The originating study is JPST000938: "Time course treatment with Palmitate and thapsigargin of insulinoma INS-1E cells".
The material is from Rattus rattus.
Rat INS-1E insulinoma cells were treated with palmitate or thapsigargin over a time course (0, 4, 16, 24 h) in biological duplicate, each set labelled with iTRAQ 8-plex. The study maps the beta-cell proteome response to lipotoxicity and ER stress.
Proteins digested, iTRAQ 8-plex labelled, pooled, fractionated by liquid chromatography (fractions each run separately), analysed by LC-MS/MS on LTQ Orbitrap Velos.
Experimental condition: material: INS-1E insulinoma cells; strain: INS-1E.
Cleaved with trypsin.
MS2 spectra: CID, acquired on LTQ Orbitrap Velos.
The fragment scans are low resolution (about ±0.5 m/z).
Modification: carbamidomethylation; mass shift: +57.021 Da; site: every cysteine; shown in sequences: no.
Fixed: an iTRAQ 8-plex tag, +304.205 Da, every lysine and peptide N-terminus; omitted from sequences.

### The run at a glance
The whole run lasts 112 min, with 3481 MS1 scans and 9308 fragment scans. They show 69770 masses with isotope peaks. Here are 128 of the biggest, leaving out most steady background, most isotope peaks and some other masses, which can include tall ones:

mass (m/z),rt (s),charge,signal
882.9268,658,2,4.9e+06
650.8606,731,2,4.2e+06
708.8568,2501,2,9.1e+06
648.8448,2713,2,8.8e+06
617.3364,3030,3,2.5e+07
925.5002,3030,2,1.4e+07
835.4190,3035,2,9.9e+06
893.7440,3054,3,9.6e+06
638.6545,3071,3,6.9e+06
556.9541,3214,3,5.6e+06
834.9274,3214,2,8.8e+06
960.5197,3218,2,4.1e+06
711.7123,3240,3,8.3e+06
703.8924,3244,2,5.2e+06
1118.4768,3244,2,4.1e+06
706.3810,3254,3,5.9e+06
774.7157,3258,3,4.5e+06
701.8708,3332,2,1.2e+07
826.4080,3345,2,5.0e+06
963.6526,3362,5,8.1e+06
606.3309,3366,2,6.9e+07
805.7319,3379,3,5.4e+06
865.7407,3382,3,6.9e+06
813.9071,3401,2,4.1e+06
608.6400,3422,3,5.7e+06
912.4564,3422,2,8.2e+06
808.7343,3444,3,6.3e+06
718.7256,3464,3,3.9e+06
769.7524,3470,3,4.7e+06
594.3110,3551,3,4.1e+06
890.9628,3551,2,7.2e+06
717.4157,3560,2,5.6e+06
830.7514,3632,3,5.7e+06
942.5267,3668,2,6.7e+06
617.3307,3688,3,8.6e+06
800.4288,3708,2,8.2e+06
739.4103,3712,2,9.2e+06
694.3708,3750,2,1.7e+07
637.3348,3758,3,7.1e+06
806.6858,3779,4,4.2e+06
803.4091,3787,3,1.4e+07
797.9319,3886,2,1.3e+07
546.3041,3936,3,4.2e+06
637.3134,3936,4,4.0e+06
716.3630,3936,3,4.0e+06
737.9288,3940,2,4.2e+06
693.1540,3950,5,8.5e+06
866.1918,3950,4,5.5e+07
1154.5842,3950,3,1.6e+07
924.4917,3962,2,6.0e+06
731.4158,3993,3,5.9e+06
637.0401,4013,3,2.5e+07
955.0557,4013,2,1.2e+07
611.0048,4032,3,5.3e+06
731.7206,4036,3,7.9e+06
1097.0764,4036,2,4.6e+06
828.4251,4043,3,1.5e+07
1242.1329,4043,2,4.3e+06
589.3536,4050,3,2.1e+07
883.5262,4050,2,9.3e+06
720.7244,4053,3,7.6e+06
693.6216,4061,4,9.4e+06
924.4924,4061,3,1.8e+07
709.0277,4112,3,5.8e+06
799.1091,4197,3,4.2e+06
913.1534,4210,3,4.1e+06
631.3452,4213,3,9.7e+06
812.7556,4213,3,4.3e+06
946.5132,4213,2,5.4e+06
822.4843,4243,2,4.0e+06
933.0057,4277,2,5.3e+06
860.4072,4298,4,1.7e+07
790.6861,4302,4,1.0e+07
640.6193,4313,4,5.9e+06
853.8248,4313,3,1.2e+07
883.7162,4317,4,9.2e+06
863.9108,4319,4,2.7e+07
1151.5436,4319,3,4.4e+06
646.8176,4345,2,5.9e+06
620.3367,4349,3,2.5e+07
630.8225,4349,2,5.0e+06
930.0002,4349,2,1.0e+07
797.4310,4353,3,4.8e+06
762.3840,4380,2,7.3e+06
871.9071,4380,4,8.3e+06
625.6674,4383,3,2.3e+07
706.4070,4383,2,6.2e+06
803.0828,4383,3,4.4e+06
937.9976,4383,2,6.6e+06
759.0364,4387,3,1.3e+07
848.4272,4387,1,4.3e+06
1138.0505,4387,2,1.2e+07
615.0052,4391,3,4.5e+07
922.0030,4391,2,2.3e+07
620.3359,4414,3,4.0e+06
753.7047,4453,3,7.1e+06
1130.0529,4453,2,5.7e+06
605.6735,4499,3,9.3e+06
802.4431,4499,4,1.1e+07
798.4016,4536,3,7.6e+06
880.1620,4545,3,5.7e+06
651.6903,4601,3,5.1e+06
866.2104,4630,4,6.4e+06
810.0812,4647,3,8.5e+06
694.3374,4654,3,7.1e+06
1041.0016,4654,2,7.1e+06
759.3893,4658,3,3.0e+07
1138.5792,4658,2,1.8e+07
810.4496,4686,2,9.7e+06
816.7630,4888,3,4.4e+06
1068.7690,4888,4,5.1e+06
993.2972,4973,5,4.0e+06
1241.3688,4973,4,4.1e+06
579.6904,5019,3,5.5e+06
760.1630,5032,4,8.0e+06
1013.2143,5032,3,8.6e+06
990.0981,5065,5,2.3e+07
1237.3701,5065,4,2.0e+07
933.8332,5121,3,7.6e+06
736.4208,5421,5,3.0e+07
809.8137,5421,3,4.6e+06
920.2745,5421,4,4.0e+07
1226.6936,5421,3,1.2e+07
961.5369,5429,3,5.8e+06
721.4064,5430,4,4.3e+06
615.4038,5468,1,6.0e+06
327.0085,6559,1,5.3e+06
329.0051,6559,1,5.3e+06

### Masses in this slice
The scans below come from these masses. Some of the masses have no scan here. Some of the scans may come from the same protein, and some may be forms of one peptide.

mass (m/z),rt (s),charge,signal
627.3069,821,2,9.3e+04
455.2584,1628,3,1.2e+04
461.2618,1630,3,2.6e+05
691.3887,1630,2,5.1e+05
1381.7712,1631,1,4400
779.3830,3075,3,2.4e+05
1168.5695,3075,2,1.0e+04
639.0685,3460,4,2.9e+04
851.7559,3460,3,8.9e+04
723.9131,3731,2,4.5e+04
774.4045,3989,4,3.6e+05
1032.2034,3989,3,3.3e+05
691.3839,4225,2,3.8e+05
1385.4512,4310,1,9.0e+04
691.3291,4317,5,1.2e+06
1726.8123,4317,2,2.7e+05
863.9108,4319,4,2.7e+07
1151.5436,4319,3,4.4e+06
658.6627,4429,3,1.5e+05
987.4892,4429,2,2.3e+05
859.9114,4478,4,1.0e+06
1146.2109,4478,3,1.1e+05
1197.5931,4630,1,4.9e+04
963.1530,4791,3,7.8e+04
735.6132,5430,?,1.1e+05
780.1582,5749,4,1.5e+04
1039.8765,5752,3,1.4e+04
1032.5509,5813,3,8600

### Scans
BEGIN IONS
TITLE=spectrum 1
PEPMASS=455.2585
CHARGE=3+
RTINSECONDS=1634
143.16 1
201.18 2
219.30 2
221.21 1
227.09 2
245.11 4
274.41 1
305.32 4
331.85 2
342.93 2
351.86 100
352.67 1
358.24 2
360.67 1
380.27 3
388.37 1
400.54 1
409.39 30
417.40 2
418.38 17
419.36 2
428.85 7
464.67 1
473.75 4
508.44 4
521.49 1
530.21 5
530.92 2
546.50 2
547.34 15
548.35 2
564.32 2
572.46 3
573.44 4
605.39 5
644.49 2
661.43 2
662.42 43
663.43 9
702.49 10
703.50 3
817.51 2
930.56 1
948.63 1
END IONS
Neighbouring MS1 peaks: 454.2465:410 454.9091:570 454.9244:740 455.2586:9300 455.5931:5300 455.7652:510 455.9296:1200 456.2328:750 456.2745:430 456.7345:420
Candidate: LEDPD[-18.0106]GK
Confidence in the match: probable
Protein: Transmembrane emp24 domain-containing protein 7 (Tmed7, D3ZTX0, Rattus norvegicus) (or a close relative)
Ion assignments:
y4^2: 351.86
b3: 662.42
y5^2: 409.39
b1: 418.38
b2: 547.34
y4: 702.49
b3 iso1: 663.43
b5^2: 428.85
y3: 605.39
y2: 508.44
y6^2: 473.75
b4^2: 380.27
y4 iso1: 703.50
y4-18^2: 342.93
b2 iso1: 548.35
b1 iso1: 419.36
b3-18: 644.49
y5: 817.51

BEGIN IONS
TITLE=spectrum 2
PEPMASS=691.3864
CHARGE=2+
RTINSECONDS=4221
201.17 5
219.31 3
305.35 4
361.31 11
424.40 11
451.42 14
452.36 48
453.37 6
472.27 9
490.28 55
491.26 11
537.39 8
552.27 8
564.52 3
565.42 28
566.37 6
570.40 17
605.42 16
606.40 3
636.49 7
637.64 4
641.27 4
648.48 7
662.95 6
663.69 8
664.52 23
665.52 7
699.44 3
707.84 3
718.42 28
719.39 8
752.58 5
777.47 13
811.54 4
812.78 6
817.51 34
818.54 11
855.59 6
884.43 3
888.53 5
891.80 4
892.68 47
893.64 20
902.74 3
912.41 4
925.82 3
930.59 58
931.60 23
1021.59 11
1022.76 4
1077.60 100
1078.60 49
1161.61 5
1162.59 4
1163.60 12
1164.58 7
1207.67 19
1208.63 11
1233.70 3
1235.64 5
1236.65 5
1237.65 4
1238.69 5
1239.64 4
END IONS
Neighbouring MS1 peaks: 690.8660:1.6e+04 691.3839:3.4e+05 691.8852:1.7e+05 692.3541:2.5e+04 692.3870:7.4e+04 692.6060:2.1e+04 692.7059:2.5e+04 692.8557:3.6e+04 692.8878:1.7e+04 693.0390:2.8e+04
Candidate: FLVLDEADR
Confidence in the match: confident
Protein: Probable ATP-dependent RNA helicase DDX49 (rCG_38846, A6KA65, Rattus norvegicus)
Ion assignments:
y8: 930.59
y4: 490.28
b1: 452.36
b5: 892.68
y7: 817.51
y6: 718.42
b2: 565.42
b3: 664.52
y8 iso1: 931.60
b5 iso1: 893.64
b8: 1207.67
y5: 605.42
b4: 777.47
y3: 361.31
y4 iso1: 491.26
a1: 424.40
y7 iso1: 818.54
b6: 1021.59
b8 iso1: 1208.63
y4-18: 472.27
y6 iso1: 719.39
a2: 537.39
b3 iso1: 665.52
a3: 636.49
b1 iso1: 453.37
b2 iso1: 566.37
b6 iso1: 1022.76
y5 iso1: 606.40

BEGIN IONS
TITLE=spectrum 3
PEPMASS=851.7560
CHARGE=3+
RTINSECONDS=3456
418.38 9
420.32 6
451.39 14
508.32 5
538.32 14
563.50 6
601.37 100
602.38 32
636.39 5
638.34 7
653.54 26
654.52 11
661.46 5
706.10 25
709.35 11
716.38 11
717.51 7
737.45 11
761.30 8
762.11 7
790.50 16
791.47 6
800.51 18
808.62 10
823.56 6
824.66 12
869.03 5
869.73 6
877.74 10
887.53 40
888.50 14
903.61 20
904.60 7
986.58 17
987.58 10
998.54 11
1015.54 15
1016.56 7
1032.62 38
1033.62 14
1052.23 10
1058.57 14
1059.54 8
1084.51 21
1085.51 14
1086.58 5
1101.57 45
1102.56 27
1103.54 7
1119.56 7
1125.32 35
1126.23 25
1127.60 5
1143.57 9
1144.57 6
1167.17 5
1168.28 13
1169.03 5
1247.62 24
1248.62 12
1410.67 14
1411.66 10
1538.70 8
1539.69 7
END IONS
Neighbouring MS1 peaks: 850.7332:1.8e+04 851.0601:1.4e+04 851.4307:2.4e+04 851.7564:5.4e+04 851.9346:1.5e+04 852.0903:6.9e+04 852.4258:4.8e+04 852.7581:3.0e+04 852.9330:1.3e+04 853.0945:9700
Candidate: INEELESQYQQSM[+15.9949]DSK
Confidence in the match: confident
Protein: Small acidic protein (C1h11orf58, A6I8D2, Rattus norvegicus)
Ion assignments:
b7-18: 1101.57
y5: 887.53
b6: 1032.62
b7-18 iso1: 1102.56
y3: 653.54
b9^2: 706.10
b8: 1247.62
b5: 903.61
y4: 800.51
b4: 790.50
y6: 1015.54
b9: 1410.67
y2: 538.32
y1: 451.39
b6 iso1: 1033.62
y5 iso1: 888.50
b8 iso1: 1248.62
y6-17: 998.54
y3 iso1: 654.52
b9 iso1: 1411.66
b12^2: 877.74
b15^2: 1052.23
b1: 418.38
y7: 1143.57
b10: 1538.70
b7: 1119.56
b10 iso1: 1539.69
y6 iso1: 1016.56
b5 iso1: 904.60
y7 iso1: 1144.57
b4 iso1: 791.47
b3: 661.46
y6^2: 508.32
y3-17: 636.39

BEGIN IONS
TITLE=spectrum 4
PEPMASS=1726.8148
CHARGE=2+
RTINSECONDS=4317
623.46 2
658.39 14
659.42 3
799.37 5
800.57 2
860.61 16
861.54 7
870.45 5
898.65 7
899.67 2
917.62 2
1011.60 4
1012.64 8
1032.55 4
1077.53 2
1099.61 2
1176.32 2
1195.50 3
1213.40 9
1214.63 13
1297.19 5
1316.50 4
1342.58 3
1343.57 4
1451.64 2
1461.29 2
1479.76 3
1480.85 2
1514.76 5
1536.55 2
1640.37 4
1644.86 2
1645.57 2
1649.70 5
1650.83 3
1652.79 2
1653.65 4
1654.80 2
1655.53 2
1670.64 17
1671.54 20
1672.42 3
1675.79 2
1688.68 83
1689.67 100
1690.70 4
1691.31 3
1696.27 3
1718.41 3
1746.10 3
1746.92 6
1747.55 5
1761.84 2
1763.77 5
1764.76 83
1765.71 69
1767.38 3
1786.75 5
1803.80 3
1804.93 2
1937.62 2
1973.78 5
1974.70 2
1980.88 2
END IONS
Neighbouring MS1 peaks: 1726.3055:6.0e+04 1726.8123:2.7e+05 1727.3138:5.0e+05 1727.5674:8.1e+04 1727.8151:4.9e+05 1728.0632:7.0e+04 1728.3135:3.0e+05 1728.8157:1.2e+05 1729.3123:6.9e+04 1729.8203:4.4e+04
Candidate: FW[+31.9898]EVISDEHGIDPTGTYHGDSDLQLER
Confidence in the match: possible
Protein: Tubulin beta-4B chain (Tubb4b, Q6P9T8, Rattus norvegicus), if the peptide is right
Ion assignments:
y15 iso1: 1689.67
b12: 1764.76
y15: 1688.68
b12 iso1: 1765.71
y15-17: 1671.54
y15-18: 1670.64
y7: 860.61
y5: 658.39
b7: 1213.40
y7 iso1: 861.54
b12-18: 1746.92
b11: 1649.70
b3: 799.37
y16-17: 1786.75
a4: 870.45
y18: 1973.78
b5: 1011.60
y9: 1032.55
y15-17 iso1: 1672.42
b7-18: 1195.50
y16: 1803.80
b8: 1342.58
b11 iso1: 1650.83
y5 iso1: 659.42
b9: 1479.76
y16 iso1: 1804.93
b9 iso1: 1480.85
a9: 1451.64
y18 iso1: 1974.70
b3 iso1: 800.57

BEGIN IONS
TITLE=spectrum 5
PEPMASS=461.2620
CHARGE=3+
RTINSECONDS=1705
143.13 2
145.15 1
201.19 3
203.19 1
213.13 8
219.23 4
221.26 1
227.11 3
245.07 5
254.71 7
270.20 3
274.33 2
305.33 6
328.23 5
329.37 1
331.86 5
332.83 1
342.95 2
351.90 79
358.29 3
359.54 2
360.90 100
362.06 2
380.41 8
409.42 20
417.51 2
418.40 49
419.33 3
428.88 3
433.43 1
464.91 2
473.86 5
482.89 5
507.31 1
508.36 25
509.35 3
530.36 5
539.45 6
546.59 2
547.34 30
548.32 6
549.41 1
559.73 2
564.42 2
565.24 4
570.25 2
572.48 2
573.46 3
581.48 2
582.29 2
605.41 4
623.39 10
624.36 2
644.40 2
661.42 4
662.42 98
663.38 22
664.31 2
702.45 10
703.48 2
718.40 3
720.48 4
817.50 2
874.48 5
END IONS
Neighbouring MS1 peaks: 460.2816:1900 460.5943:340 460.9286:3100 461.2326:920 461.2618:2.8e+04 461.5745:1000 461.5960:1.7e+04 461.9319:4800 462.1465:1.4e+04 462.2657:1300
Against scan 1, the neutral mass is about 18.01 Da heavier. Recurring here: scan 1's b2, b3, b4^2 and y2. Shifted by that mass, divided by the ion's charge: that scan's y3 to 623.39, y4 to 720.48, y4^2 to 360.90, y6^2 to 482.89.
Candidate: LEDPDGK
Confidence in the match: confident
Protein: Transmembrane emp24 domain-containing protein 7 (Tmed7, D3ZTX0, Rattus norvegicus) (or a close relative)
Ion assignments:
y4^2: 360.90
b3: 662.42
y4-18^2: 351.90
y5^2 or b1: 418.40
b2: 547.34
y2: 508.36
b3 iso1: 663.38
y5-18^2: 409.42
y3: 623.39
y4-18: 702.45
b4^2: 380.41
y2^2: 254.71
b2 iso1: 548.32
y6^2: 482.89
b5: 874.48
y4: 720.48
y3-18: 605.41
y2 iso1: 509.35
b3-18: 644.40
y5-18: 817.50
y4-18 iso1: 703.48
y3 iso1: 624.36

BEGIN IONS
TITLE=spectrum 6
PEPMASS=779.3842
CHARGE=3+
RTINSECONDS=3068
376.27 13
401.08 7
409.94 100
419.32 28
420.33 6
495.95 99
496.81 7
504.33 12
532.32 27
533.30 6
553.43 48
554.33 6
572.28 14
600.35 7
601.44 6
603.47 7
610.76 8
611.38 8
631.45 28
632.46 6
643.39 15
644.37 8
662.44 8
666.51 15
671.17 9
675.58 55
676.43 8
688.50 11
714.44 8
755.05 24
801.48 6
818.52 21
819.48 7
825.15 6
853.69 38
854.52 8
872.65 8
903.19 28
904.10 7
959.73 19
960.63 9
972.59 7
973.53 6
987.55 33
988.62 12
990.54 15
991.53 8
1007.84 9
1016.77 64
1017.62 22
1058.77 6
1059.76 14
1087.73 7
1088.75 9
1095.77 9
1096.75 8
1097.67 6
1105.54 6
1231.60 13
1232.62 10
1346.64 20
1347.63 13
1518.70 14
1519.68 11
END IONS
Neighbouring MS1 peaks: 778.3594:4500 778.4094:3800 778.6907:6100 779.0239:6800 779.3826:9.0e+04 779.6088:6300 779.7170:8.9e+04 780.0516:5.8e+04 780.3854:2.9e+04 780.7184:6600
Candidate: NLVGALDEDDGDSAAGRGSGR
Confidence in the match: confident
Protein: Sosondowah ankyrin repeat domain family member C (Sowahc, A0A8I5ZZT6, Rattus norvegicus)
Ion assignments:
y9^2: 409.94
y11^2: 495.95
y14^2: 675.58
y12^2: 553.43
y18^2: 853.69
b7: 987.55
b16^2 or y19^2: 903.19
b1: 419.32
b3: 631.45
y5 or b2: 532.32
y9: 818.52
b10: 1346.64
y20^2: 959.73
y11: 990.54
y7-17: 643.39
y14-18^2: 666.51
y6-17: 572.28
b12: 1518.70
b10 iso1: 1347.63
y4: 376.27
b9: 1231.60
b7 iso1: 988.62
a2: 504.33
b4: 688.50
b12 iso1: 1519.68
b9 iso1: 1232.62
y13^2: 610.76
y11 iso1: 991.53
y7-17 iso1: 644.37
y8-17: 714.44
b6: 872.65
y9 iso1: 819.48
a3: 603.47
y17^2: 825.15
b3 iso1: 632.46
y12: 1105.54
b1 iso1: 420.33
y9-17: 801.48

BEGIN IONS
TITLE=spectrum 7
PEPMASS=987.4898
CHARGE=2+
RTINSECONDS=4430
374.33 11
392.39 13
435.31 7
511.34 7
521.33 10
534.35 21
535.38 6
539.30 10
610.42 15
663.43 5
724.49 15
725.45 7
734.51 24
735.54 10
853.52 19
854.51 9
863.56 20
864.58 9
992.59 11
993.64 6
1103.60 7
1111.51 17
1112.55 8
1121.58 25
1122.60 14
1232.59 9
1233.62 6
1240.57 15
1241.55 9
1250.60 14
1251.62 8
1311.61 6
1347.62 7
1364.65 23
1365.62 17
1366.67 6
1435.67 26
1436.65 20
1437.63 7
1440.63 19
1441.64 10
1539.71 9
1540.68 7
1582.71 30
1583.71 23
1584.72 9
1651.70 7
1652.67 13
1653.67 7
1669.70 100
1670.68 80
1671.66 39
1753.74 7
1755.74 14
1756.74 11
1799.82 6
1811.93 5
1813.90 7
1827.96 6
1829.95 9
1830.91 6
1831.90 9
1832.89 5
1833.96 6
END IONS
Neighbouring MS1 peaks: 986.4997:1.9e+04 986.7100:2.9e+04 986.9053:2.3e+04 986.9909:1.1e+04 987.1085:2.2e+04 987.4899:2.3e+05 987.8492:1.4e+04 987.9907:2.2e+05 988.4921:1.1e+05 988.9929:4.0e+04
Candidate: SFANEEEEAEVFLR
Confidence in the match: confident
Protein: ABC-type oligopeptide transporter ABCB9 (Abcb9, Q9QYJ4, Rattus norvegicus)
Ion assignments:
b12-17: 1669.70
b12-17 iso1: 1670.68
y13: 1582.71
y12: 1435.67
y9: 1121.58
y6: 734.51
y13 iso1: 1583.71
y11: 1364.65
y4: 534.35
y12 iso1: 1436.65
y7: 863.56
b5: 853.52
b10: 1440.63
y11 iso1: 1365.62
b7: 1111.51
b8: 1240.57
b3: 610.42
b4: 724.49
y10: 1250.60
y9 iso1: 1122.60
b1: 392.39
y8: 992.59
b10 iso1: 1441.64
y6 iso1: 735.54
b2: 539.30
b2-18: 521.33
b11: 1539.71
b5 iso1: 854.51
y10-18: 1232.59
b8 iso1: 1241.55
y7 iso1: 864.58
b7 iso1: 1112.55
y10 iso1: 1251.62
b11 iso1: 1540.68
y3: 435.31
y11-17: 1347.62
y9-18: 1103.60
a2: 511.34
b4 iso1: 725.45
y8 iso1: 993.64
y4 iso1: 535.38
b13: 1799.82
b9: 1311.61
y5: 663.43

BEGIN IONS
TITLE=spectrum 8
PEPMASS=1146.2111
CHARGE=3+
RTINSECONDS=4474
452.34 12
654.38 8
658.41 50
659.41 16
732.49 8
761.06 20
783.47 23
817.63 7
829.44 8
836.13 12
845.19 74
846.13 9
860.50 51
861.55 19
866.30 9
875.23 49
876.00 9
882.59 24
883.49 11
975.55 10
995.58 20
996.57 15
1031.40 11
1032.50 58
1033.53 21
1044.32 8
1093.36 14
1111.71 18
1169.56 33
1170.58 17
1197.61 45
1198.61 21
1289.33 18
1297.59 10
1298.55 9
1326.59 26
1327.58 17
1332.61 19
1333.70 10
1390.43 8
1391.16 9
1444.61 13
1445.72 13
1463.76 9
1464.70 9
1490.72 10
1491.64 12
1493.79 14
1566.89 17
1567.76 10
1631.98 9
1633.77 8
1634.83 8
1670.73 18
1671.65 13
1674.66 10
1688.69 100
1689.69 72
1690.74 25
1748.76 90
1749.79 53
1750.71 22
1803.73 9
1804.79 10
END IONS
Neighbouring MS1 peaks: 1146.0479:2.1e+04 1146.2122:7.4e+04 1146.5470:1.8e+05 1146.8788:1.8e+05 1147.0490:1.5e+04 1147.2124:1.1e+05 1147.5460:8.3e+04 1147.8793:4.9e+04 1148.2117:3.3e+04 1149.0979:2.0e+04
Candidate: FW[+15.9949]EVISDEHGIDPTGTYHGDSDLQLER
Confidence in the match: probable
Protein: Tubulin beta-4B chain (Tubb4b, Q6P9T8, Rattus norvegicus)
Ion assignments:
y15: 1688.69
b12: 1748.76
y15^2: 845.19
y15 iso1: 1689.69
y9: 1032.50
b12 iso1: 1749.79
y7: 860.50
y5: 658.41
b12^2: 875.23
b7: 1197.61
y10: 1169.56
b8: 1326.59
b4: 882.59
b3: 783.47
b7 iso1: 1198.61
y9 iso1: 1033.53
b10^2: 761.06
b5: 995.58
y7 iso1: 861.55
y11: 1332.61
b20^2: 1289.33
y20-18^2: 1111.71
y10 iso1: 1170.58
y5 iso1: 659.41
b5 iso1: 996.57
b9-18: 1445.72
b1: 452.34
y15-18^2: 836.13
b4 iso1: 883.49
y13: 1490.72
y11 iso1: 1333.70
y8: 975.55
y16 iso1: 1804.79
b26^2: 1631.98
b9: 1463.76
y16: 1803.73
b9 iso1: 1464.70
b22^2: 1390.43
b11 iso1: 1634.83
b2: 654.38
b11: 1633.77
b9^2: 732.49
b11^2: 817.63

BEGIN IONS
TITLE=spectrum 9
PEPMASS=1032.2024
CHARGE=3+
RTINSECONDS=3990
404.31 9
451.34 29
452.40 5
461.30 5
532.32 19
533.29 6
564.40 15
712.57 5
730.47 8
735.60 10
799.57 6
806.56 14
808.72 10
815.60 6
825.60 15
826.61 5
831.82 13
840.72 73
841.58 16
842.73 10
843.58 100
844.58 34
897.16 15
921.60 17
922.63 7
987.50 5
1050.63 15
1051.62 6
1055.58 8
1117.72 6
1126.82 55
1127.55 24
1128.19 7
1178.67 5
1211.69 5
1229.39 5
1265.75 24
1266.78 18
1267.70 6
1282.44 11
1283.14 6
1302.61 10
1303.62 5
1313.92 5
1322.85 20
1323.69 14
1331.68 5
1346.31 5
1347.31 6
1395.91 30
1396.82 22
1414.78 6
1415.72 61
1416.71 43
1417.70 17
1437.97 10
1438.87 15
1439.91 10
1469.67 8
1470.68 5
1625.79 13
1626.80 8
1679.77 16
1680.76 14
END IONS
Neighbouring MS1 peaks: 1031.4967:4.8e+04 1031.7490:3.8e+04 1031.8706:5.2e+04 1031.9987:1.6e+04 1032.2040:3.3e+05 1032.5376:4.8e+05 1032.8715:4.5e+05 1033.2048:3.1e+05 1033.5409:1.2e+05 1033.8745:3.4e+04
Candidate: VGAPTIPDSCLPLGM[+15.9949]SQEDNQLK
Confidence in the match: confident
Protein: Polyribonucleotide 5'-hydroxyl-kinase Clp1 (Clp1, Q5PQL4, Rattus norvegicus)
Ion assignments:
b6: 843.58
y12^2: 840.72
b11: 1415.72
y17^2: 1126.82
b11 iso1: 1416.71
b6 iso1: 844.58
y1: 451.34
y8: 1265.75
b22^2: 1322.85
b3: 532.32
y8 iso1: 1266.78
y5: 921.60
y12: 1679.77
b6-18: 825.60
y2: 564.40
y13^2: 897.16
y6: 1050.63
y4: 806.56
y12 iso1: 1680.76
b13: 1625.79
y20^2: 1282.44
b10: 1302.61
y10^2: 735.60
b1: 404.31
y10: 1469.67
b13 iso1: 1626.80
b5: 730.47
b8: 1055.58
y6 iso1: 1051.62
y17-18^2: 1117.72
b3 iso1: 533.29
a6: 815.60
b2: 461.30
y10 iso1: 1470.68
y7: 1178.67
y22^2: 1346.31
b10 iso1: 1303.62
b22-18^2: 1313.92
b5-18: 712.57
b6-18 iso1: 826.61
y1 iso1: 452.40

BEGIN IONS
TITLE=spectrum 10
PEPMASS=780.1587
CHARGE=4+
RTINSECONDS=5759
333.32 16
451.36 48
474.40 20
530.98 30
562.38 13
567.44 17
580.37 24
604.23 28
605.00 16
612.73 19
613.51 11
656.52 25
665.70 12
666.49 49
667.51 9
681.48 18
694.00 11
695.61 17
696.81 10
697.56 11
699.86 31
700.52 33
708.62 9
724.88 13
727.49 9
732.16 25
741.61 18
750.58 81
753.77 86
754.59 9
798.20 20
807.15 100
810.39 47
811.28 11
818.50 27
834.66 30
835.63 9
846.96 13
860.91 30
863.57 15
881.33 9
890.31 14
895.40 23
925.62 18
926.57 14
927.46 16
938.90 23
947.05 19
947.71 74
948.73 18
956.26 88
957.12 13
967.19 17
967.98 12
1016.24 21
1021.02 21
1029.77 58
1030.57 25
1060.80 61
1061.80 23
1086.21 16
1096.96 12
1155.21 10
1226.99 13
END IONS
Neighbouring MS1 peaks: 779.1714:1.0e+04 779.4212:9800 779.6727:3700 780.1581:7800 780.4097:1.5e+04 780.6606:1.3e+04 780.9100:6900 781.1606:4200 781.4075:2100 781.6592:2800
Candidate: VYVPALIFGQLLTSSNYDDDEK with a sodium ion in place of a proton (+21.982 Da) (unlocalised)
Confidence in the match: probable
Protein: a variant or close relative of DNA topoisomerase 2-alpha (Top2a, P41516, Rattus norvegicus)
Ion assignments:
y11^2: 807.15
y14^2: 956.26
b11^2: 753.77
y10^2: 750.58
b7: 1060.80
y15^2: 1029.77
b3: 666.49
y1: 451.36
y4 or b12^2: 810.39
y9^2: 699.86
b5: 834.66
b13^2: 860.91
y8^2: 656.52
y2: 580.37
b7 iso1: 1061.80
y5^2 or b6^2: 474.40
y3: 695.61
b2: 567.44
y16^2 or b17^2: 1086.21
y13^2: 927.46
y12^2: 863.57
y2-18: 562.38
y19^2: 1226.99
b3 iso1: 667.51
b5 iso1: 835.63

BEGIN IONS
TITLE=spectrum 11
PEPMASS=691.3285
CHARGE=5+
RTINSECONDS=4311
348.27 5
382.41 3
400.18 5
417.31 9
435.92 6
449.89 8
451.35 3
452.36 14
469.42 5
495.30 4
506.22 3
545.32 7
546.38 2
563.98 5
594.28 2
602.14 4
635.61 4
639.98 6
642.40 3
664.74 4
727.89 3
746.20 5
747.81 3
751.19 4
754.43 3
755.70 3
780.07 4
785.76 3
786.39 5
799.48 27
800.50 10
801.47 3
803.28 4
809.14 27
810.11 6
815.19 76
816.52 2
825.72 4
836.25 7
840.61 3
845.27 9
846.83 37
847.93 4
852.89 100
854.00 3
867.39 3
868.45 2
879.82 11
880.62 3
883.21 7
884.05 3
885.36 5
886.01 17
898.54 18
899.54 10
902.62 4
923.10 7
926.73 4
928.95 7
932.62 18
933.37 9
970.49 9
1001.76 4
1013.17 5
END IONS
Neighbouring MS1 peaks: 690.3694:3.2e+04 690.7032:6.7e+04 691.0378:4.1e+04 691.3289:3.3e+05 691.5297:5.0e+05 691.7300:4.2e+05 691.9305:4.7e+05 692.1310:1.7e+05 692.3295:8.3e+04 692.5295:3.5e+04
Against scan 8, this peptide measures about 15.99 Da heavier. The peaks in common include that scan's b1 and y15^2. Shifted by that mass: scan 8's b3 to 799.48, b4 to 898.54.
Candidate: FW[+31.9898]EVISDEHGIDPTGTYHGDSDLQLER
Confidence in the match: probable
Protein: Tubulin beta-4B chain (Tubb4b, Q6P9T8, Rattus norvegicus)
Ion assignments:
y23^3: 852.89
y22^3: 815.19
y23-18^3 or y23-17^3: 846.83
b3: 799.48
b22^3: 932.62
b4: 898.54
b1: 452.36
y24-18^3 or y24-17^3: 879.82
b4 iso1: 899.54
b3 iso1: 800.50
y15^2: 845.27
b23^3: 970.49
y3: 417.31
y4: 545.32
y16^2: 902.62
a2: 642.40
y4 iso1: 546.38

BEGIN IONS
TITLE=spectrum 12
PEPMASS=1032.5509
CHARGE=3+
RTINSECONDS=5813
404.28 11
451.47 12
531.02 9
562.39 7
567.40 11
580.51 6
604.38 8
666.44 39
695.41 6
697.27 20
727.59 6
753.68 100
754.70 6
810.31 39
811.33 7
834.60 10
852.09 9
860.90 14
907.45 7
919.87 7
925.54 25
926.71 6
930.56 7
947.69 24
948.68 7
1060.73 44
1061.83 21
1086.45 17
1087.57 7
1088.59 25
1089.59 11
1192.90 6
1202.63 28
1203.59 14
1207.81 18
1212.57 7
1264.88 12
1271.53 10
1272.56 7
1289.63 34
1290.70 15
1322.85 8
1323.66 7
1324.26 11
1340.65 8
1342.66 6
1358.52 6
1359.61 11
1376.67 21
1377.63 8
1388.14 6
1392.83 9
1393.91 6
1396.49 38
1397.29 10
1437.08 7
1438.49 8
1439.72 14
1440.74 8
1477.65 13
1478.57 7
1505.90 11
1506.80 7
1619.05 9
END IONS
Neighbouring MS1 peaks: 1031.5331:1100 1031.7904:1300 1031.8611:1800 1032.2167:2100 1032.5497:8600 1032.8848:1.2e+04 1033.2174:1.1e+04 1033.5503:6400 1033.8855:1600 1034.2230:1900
Relative to scan 10, the neutral mass is about 21.97 Da lighter. Recurring here: that scan's b3, b5, b7, b11^2, b13^2, y1, y2 and y3.
Candidate: VYVPALIFGQLLTSSNYDDDEK
Confidence in the match: confident
Protein: a variant or close relative of DNA topoisomerase 2-alpha (Top2a, P41516, Rattus norvegicus)
Ion assignments:
b11^2: 753.68
b7: 1060.73
b12^2: 810.31
b3: 666.44
y8: 1289.63
y7: 1202.63
y6: 1088.59
y5: 925.54
b6: 947.69
y9: 1376.67
b7 iso1: 1061.83
b8: 1207.81
b17^2: 1086.45
y8 iso1: 1290.70
b13^2: 860.90
y7 iso1: 1203.59
y10: 1477.65
y1: 451.47
b9: 1264.88
y9-17: 1359.61
b2: 567.40
y6 iso1: 1089.59
b1: 404.28
b11: 1505.90
y8-18: 1271.53
b5: 834.60
b12: 1619.05
b10: 1392.83
b7^2: 531.02
y9 iso1: 1377.63
y2-18: 562.39
b6 iso1: 948.68
y10 iso1: 1478.57
b11 iso1: 1506.80
y8-18 iso1: 1272.56
b10 iso1: 1393.91
y2: 580.51
y3: 695.41
y5 iso1: 926.71

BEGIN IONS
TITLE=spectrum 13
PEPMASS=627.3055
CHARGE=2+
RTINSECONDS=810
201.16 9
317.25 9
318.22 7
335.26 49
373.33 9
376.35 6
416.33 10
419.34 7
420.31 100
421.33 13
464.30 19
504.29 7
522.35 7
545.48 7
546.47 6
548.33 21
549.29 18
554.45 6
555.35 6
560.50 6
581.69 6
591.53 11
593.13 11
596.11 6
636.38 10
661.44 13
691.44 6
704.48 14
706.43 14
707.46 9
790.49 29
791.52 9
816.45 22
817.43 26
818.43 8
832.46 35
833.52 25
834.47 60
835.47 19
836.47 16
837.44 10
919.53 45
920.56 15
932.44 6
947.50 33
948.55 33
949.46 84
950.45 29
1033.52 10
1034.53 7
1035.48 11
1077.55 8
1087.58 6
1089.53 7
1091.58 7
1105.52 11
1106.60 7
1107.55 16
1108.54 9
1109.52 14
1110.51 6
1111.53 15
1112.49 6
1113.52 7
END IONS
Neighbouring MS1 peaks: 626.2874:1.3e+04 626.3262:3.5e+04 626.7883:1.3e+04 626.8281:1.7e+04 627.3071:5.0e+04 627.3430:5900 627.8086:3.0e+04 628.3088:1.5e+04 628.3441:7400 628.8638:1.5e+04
Candidate: DQLEECR
Confidence in the match: confident
Protein: Exocyst complex component 5 (Exoc5, P97878, Rattus norvegicus)
Ion assignments:
b1: 420.31
y6: 834.47
y2: 335.26
b5: 919.53
b4: 790.49
y6-17: 817.43
y6-18: 816.45
b2: 548.33
y6 iso1: 835.47
y3: 464.30
b5 iso1: 920.56
y5: 706.43
b3: 661.44
b1 iso1: 421.33
b4 iso1: 791.52
y2-18: 317.25
y6-17 iso1: 818.43

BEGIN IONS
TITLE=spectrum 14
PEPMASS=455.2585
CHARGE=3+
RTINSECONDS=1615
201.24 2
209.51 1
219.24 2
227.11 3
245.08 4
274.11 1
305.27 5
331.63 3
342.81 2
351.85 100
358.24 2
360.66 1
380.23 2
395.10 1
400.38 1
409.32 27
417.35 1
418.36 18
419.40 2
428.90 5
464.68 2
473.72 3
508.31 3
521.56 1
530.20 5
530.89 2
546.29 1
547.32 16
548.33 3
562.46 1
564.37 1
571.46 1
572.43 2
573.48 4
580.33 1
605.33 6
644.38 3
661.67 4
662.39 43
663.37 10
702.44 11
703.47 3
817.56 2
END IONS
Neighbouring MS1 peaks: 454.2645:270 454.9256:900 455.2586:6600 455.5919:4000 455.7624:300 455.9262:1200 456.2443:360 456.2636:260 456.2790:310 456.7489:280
The same precursor as scan 1 and at about the same time. Shared peaks include that scan's b5^2, y2, y3, y4, y4^2, y5, y5^2 and y6^2.
Candidate: LEDPD[-18.0106]GK
Confidence in the match: probable
Protein: Transmembrane emp24 domain-containing protein 7 (Tmed7, D3ZTX0, Rattus norvegicus) (or a close relative)
Ion assignments:
y4^2: 351.85
b3: 662.39
y5^2: 409.32
b1: 418.36
b2: 547.32
y4: 702.44
b3 iso1: 663.37
y3: 605.33
b5^2: 428.90
y2: 508.31
b2 iso1: 548.33
y6^2: 473.72
b3-18: 644.38
y4 iso1: 703.47
y5: 817.56
b4^2: 380.23
b1 iso1: 419.40

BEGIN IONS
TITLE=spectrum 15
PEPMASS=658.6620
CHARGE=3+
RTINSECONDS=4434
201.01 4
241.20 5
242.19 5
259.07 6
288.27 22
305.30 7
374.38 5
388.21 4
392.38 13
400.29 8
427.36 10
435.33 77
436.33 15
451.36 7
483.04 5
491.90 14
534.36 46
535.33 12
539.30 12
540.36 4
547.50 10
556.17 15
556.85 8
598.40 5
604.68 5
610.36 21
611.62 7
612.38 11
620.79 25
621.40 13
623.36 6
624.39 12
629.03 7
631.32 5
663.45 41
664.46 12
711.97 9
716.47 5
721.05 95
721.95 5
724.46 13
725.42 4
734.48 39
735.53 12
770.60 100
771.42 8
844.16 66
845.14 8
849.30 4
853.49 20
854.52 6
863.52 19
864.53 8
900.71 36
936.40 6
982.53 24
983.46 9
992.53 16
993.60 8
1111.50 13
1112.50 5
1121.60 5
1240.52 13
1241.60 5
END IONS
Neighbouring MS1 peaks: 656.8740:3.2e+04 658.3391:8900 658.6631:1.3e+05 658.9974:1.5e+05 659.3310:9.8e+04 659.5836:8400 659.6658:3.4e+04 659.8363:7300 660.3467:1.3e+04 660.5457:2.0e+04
Same neutral mass as scan 7, at another charge and at about the same time. Shared peaks include scan 7's b8, y3, y4, y5, y6, y7, y8 and y9.
Candidate: SFANEEEEAEVFLR
Confidence in the match: confident
Protein: ABC-type oligopeptide transporter ABCB9 (Abcb9, Q9QYJ4, Rattus norvegicus)
Ion assignments:
b11^2: 770.60
b10^2: 721.05
y3: 435.33
b12^2: 844.16
y4: 534.36
y5: 663.45
y6: 734.48
b13^2: 900.71
b8^2: 620.79
b6: 982.53
y2: 288.27
b3: 610.36
b5: 853.49
y7: 863.52
y8: 992.53
b7^2: 556.17
y3 iso1: 436.33
b6^2: 491.90
b4: 724.46
b1: 392.38
b7: 1111.50
b8: 1240.52
b2: 539.30
y5 iso1: 664.46
y6 iso1: 735.53
y4 iso1: 535.33
b5^2: 427.36
b7-18^2: 547.50
b10-18^2: 711.97
b6 iso1: 983.46
y7 iso1: 864.53
y8 iso1: 993.60
b5 iso1: 854.52
y6-18: 716.47
y9: 1121.60
b7 iso1: 1112.50
b8 iso1: 1241.60
b4 iso1: 725.42
b2 iso1: 540.36

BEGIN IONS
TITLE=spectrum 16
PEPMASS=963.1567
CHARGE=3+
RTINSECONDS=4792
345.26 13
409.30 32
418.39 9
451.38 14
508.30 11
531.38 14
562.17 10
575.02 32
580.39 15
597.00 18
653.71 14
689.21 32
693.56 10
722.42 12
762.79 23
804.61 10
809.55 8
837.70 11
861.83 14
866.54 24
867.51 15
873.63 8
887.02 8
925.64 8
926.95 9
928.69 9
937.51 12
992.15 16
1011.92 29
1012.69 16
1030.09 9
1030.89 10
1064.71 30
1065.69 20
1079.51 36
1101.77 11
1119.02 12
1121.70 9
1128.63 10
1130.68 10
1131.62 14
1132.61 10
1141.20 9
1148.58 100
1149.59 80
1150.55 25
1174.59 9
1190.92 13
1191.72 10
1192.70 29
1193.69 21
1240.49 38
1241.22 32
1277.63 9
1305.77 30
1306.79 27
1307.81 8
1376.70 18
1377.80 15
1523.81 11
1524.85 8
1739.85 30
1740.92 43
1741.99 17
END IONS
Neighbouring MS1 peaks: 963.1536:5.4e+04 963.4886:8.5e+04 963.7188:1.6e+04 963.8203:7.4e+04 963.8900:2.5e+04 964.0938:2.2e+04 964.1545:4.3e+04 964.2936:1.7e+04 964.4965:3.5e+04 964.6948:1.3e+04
Candidate: LISGEFIGALAM[+15.9949]SEPNAGSDVVSM[+15.9949]R
Confidence in the match: confident
Protein: Isovaleryl-CoA dehydrogenase, mitochondrial (Ivd, P12007, Rattus norvegicus)
Ion assignments:
y11: 1148.58
y11 iso1: 1149.59
b22^2: 1240.49
y11^2: 575.02
b11^2: 689.21
y3: 409.30
b14: 1739.85
b7: 1064.71
b10: 1305.77
b9: 1192.70
b17^2: 1011.92
b10 iso1: 1306.79
y8: 866.54
b12^2: 762.79
b9 iso1: 1193.69
b7 iso1: 1065.69
b11: 1376.70
b11 iso1: 1377.80
y8 iso1: 867.51
b2: 531.38
y11-17: 1131.62
b21^2: 1190.92
y6: 722.42
y9: 937.51
b12: 1523.81
y4: 508.30
b5: 804.61
y11-17 iso1: 1132.61
b20^2: 1141.20
b8: 1121.70
y12: 1277.63
b1: 418.39
b12 iso1: 1524.85
y7: 809.55

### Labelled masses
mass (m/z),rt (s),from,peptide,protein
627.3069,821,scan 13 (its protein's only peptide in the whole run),DQLEECR,Exoc5 (rests on one peptide)
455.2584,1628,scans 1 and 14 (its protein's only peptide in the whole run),LEDPD[-18.0106]GK,Tmed7 (or a close relative) (rests on one peptide)
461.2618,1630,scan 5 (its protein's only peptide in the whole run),LEDPDGK,Tmed7 (or a close relative) (rests on one peptide)
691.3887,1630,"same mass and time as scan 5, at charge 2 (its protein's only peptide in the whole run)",LEDPDGK,Tmed7 (or a close relative) (rests on one peptide)
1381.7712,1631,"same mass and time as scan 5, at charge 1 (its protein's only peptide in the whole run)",LEDPDGK,Tmed7 (or a close relative) (rests on one peptide)
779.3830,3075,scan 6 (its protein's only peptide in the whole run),NLVGALDEDDGDSAAGRGSGR,Sowahc (rests on one peptide)
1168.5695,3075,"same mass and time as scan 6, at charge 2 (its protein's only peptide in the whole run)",NLVGALDEDDGDSAAGRGSGR,Sowahc (rests on one peptide)
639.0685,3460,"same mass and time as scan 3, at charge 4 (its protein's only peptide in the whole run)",INEELESQYQQSM[+15.9949]DSK,C1h11orf58 (rests on one peptide)
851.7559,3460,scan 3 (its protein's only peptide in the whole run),INEELESQYQQSM[+15.9949]DSK,C1h11orf58 (rests on one peptide)
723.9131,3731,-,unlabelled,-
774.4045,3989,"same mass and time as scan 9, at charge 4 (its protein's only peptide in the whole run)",VGAPTIPDSCLPLGM[+15.9949]SQEDNQLK,Clp1 (rests on one peptide)
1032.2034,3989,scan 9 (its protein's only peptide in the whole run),VGAPTIPDSCLPLGM[+15.9949]SQEDNQLK,Clp1 (rests on one peptide)
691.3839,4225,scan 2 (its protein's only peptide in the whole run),FLVLDEADR,Probable ATP-dependent RNA helicase DDX49 (A6KA65) (rests on one peptide)
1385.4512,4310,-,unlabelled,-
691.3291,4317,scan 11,FW[+31.9898]EVISDEHGIDPTGTYHGDSDLQLER,Tubb4b
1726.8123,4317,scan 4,FW[+31.9898]EVISDEHGIDPTGTYHGDSDLQLER (only a guess),"Tubb4b, if the peptide is right"
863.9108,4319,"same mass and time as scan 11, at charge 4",FW[+31.9898]EVISDEHGIDPTGTYHGDSDLQLER,Tubb4b
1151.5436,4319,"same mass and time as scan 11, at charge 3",FW[+31.9898]EVISDEHGIDPTGTYHGDSDLQLER,Tubb4b
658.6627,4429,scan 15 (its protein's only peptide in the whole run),SFANEEEEAEVFLR,Abcb9 (rests on one peptide)
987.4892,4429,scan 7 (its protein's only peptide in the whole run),SFANEEEEAEVFLR,Abcb9 (rests on one peptide)
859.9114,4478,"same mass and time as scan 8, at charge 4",FW[+15.9949]EVISDEHGIDPTGTYHGDSDLQLER,Tubb4b
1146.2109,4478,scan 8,FW[+15.9949]EVISDEHGIDPTGTYHGDSDLQLER,Tubb4b
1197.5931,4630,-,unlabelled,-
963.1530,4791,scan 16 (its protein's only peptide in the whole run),LISGEFIGALAM[+15.9949]SEPNAGSDVVSM[+15.9949]R,Ivd (rests on one peptide)
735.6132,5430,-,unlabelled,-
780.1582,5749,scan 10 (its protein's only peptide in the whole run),VYVPALIFGQLLTSSNYDDDEK with a sodium ion in place of a proton (+21.982 Da); the site is not settled,a variant or close relative of Top2a (rests on one peptide)
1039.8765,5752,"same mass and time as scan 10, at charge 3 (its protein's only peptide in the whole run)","VYVPALIFGQLLTSSNYDDDEK plus a sodium ion in place of a proton (+21.982 Da), site not determined",a variant or close relative of Top2a (rests on one peptide)
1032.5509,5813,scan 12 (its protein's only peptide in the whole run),VYVPALIFGQLLTSSNYDDDEK,a variant or close relative of Top2a (rests on one peptide)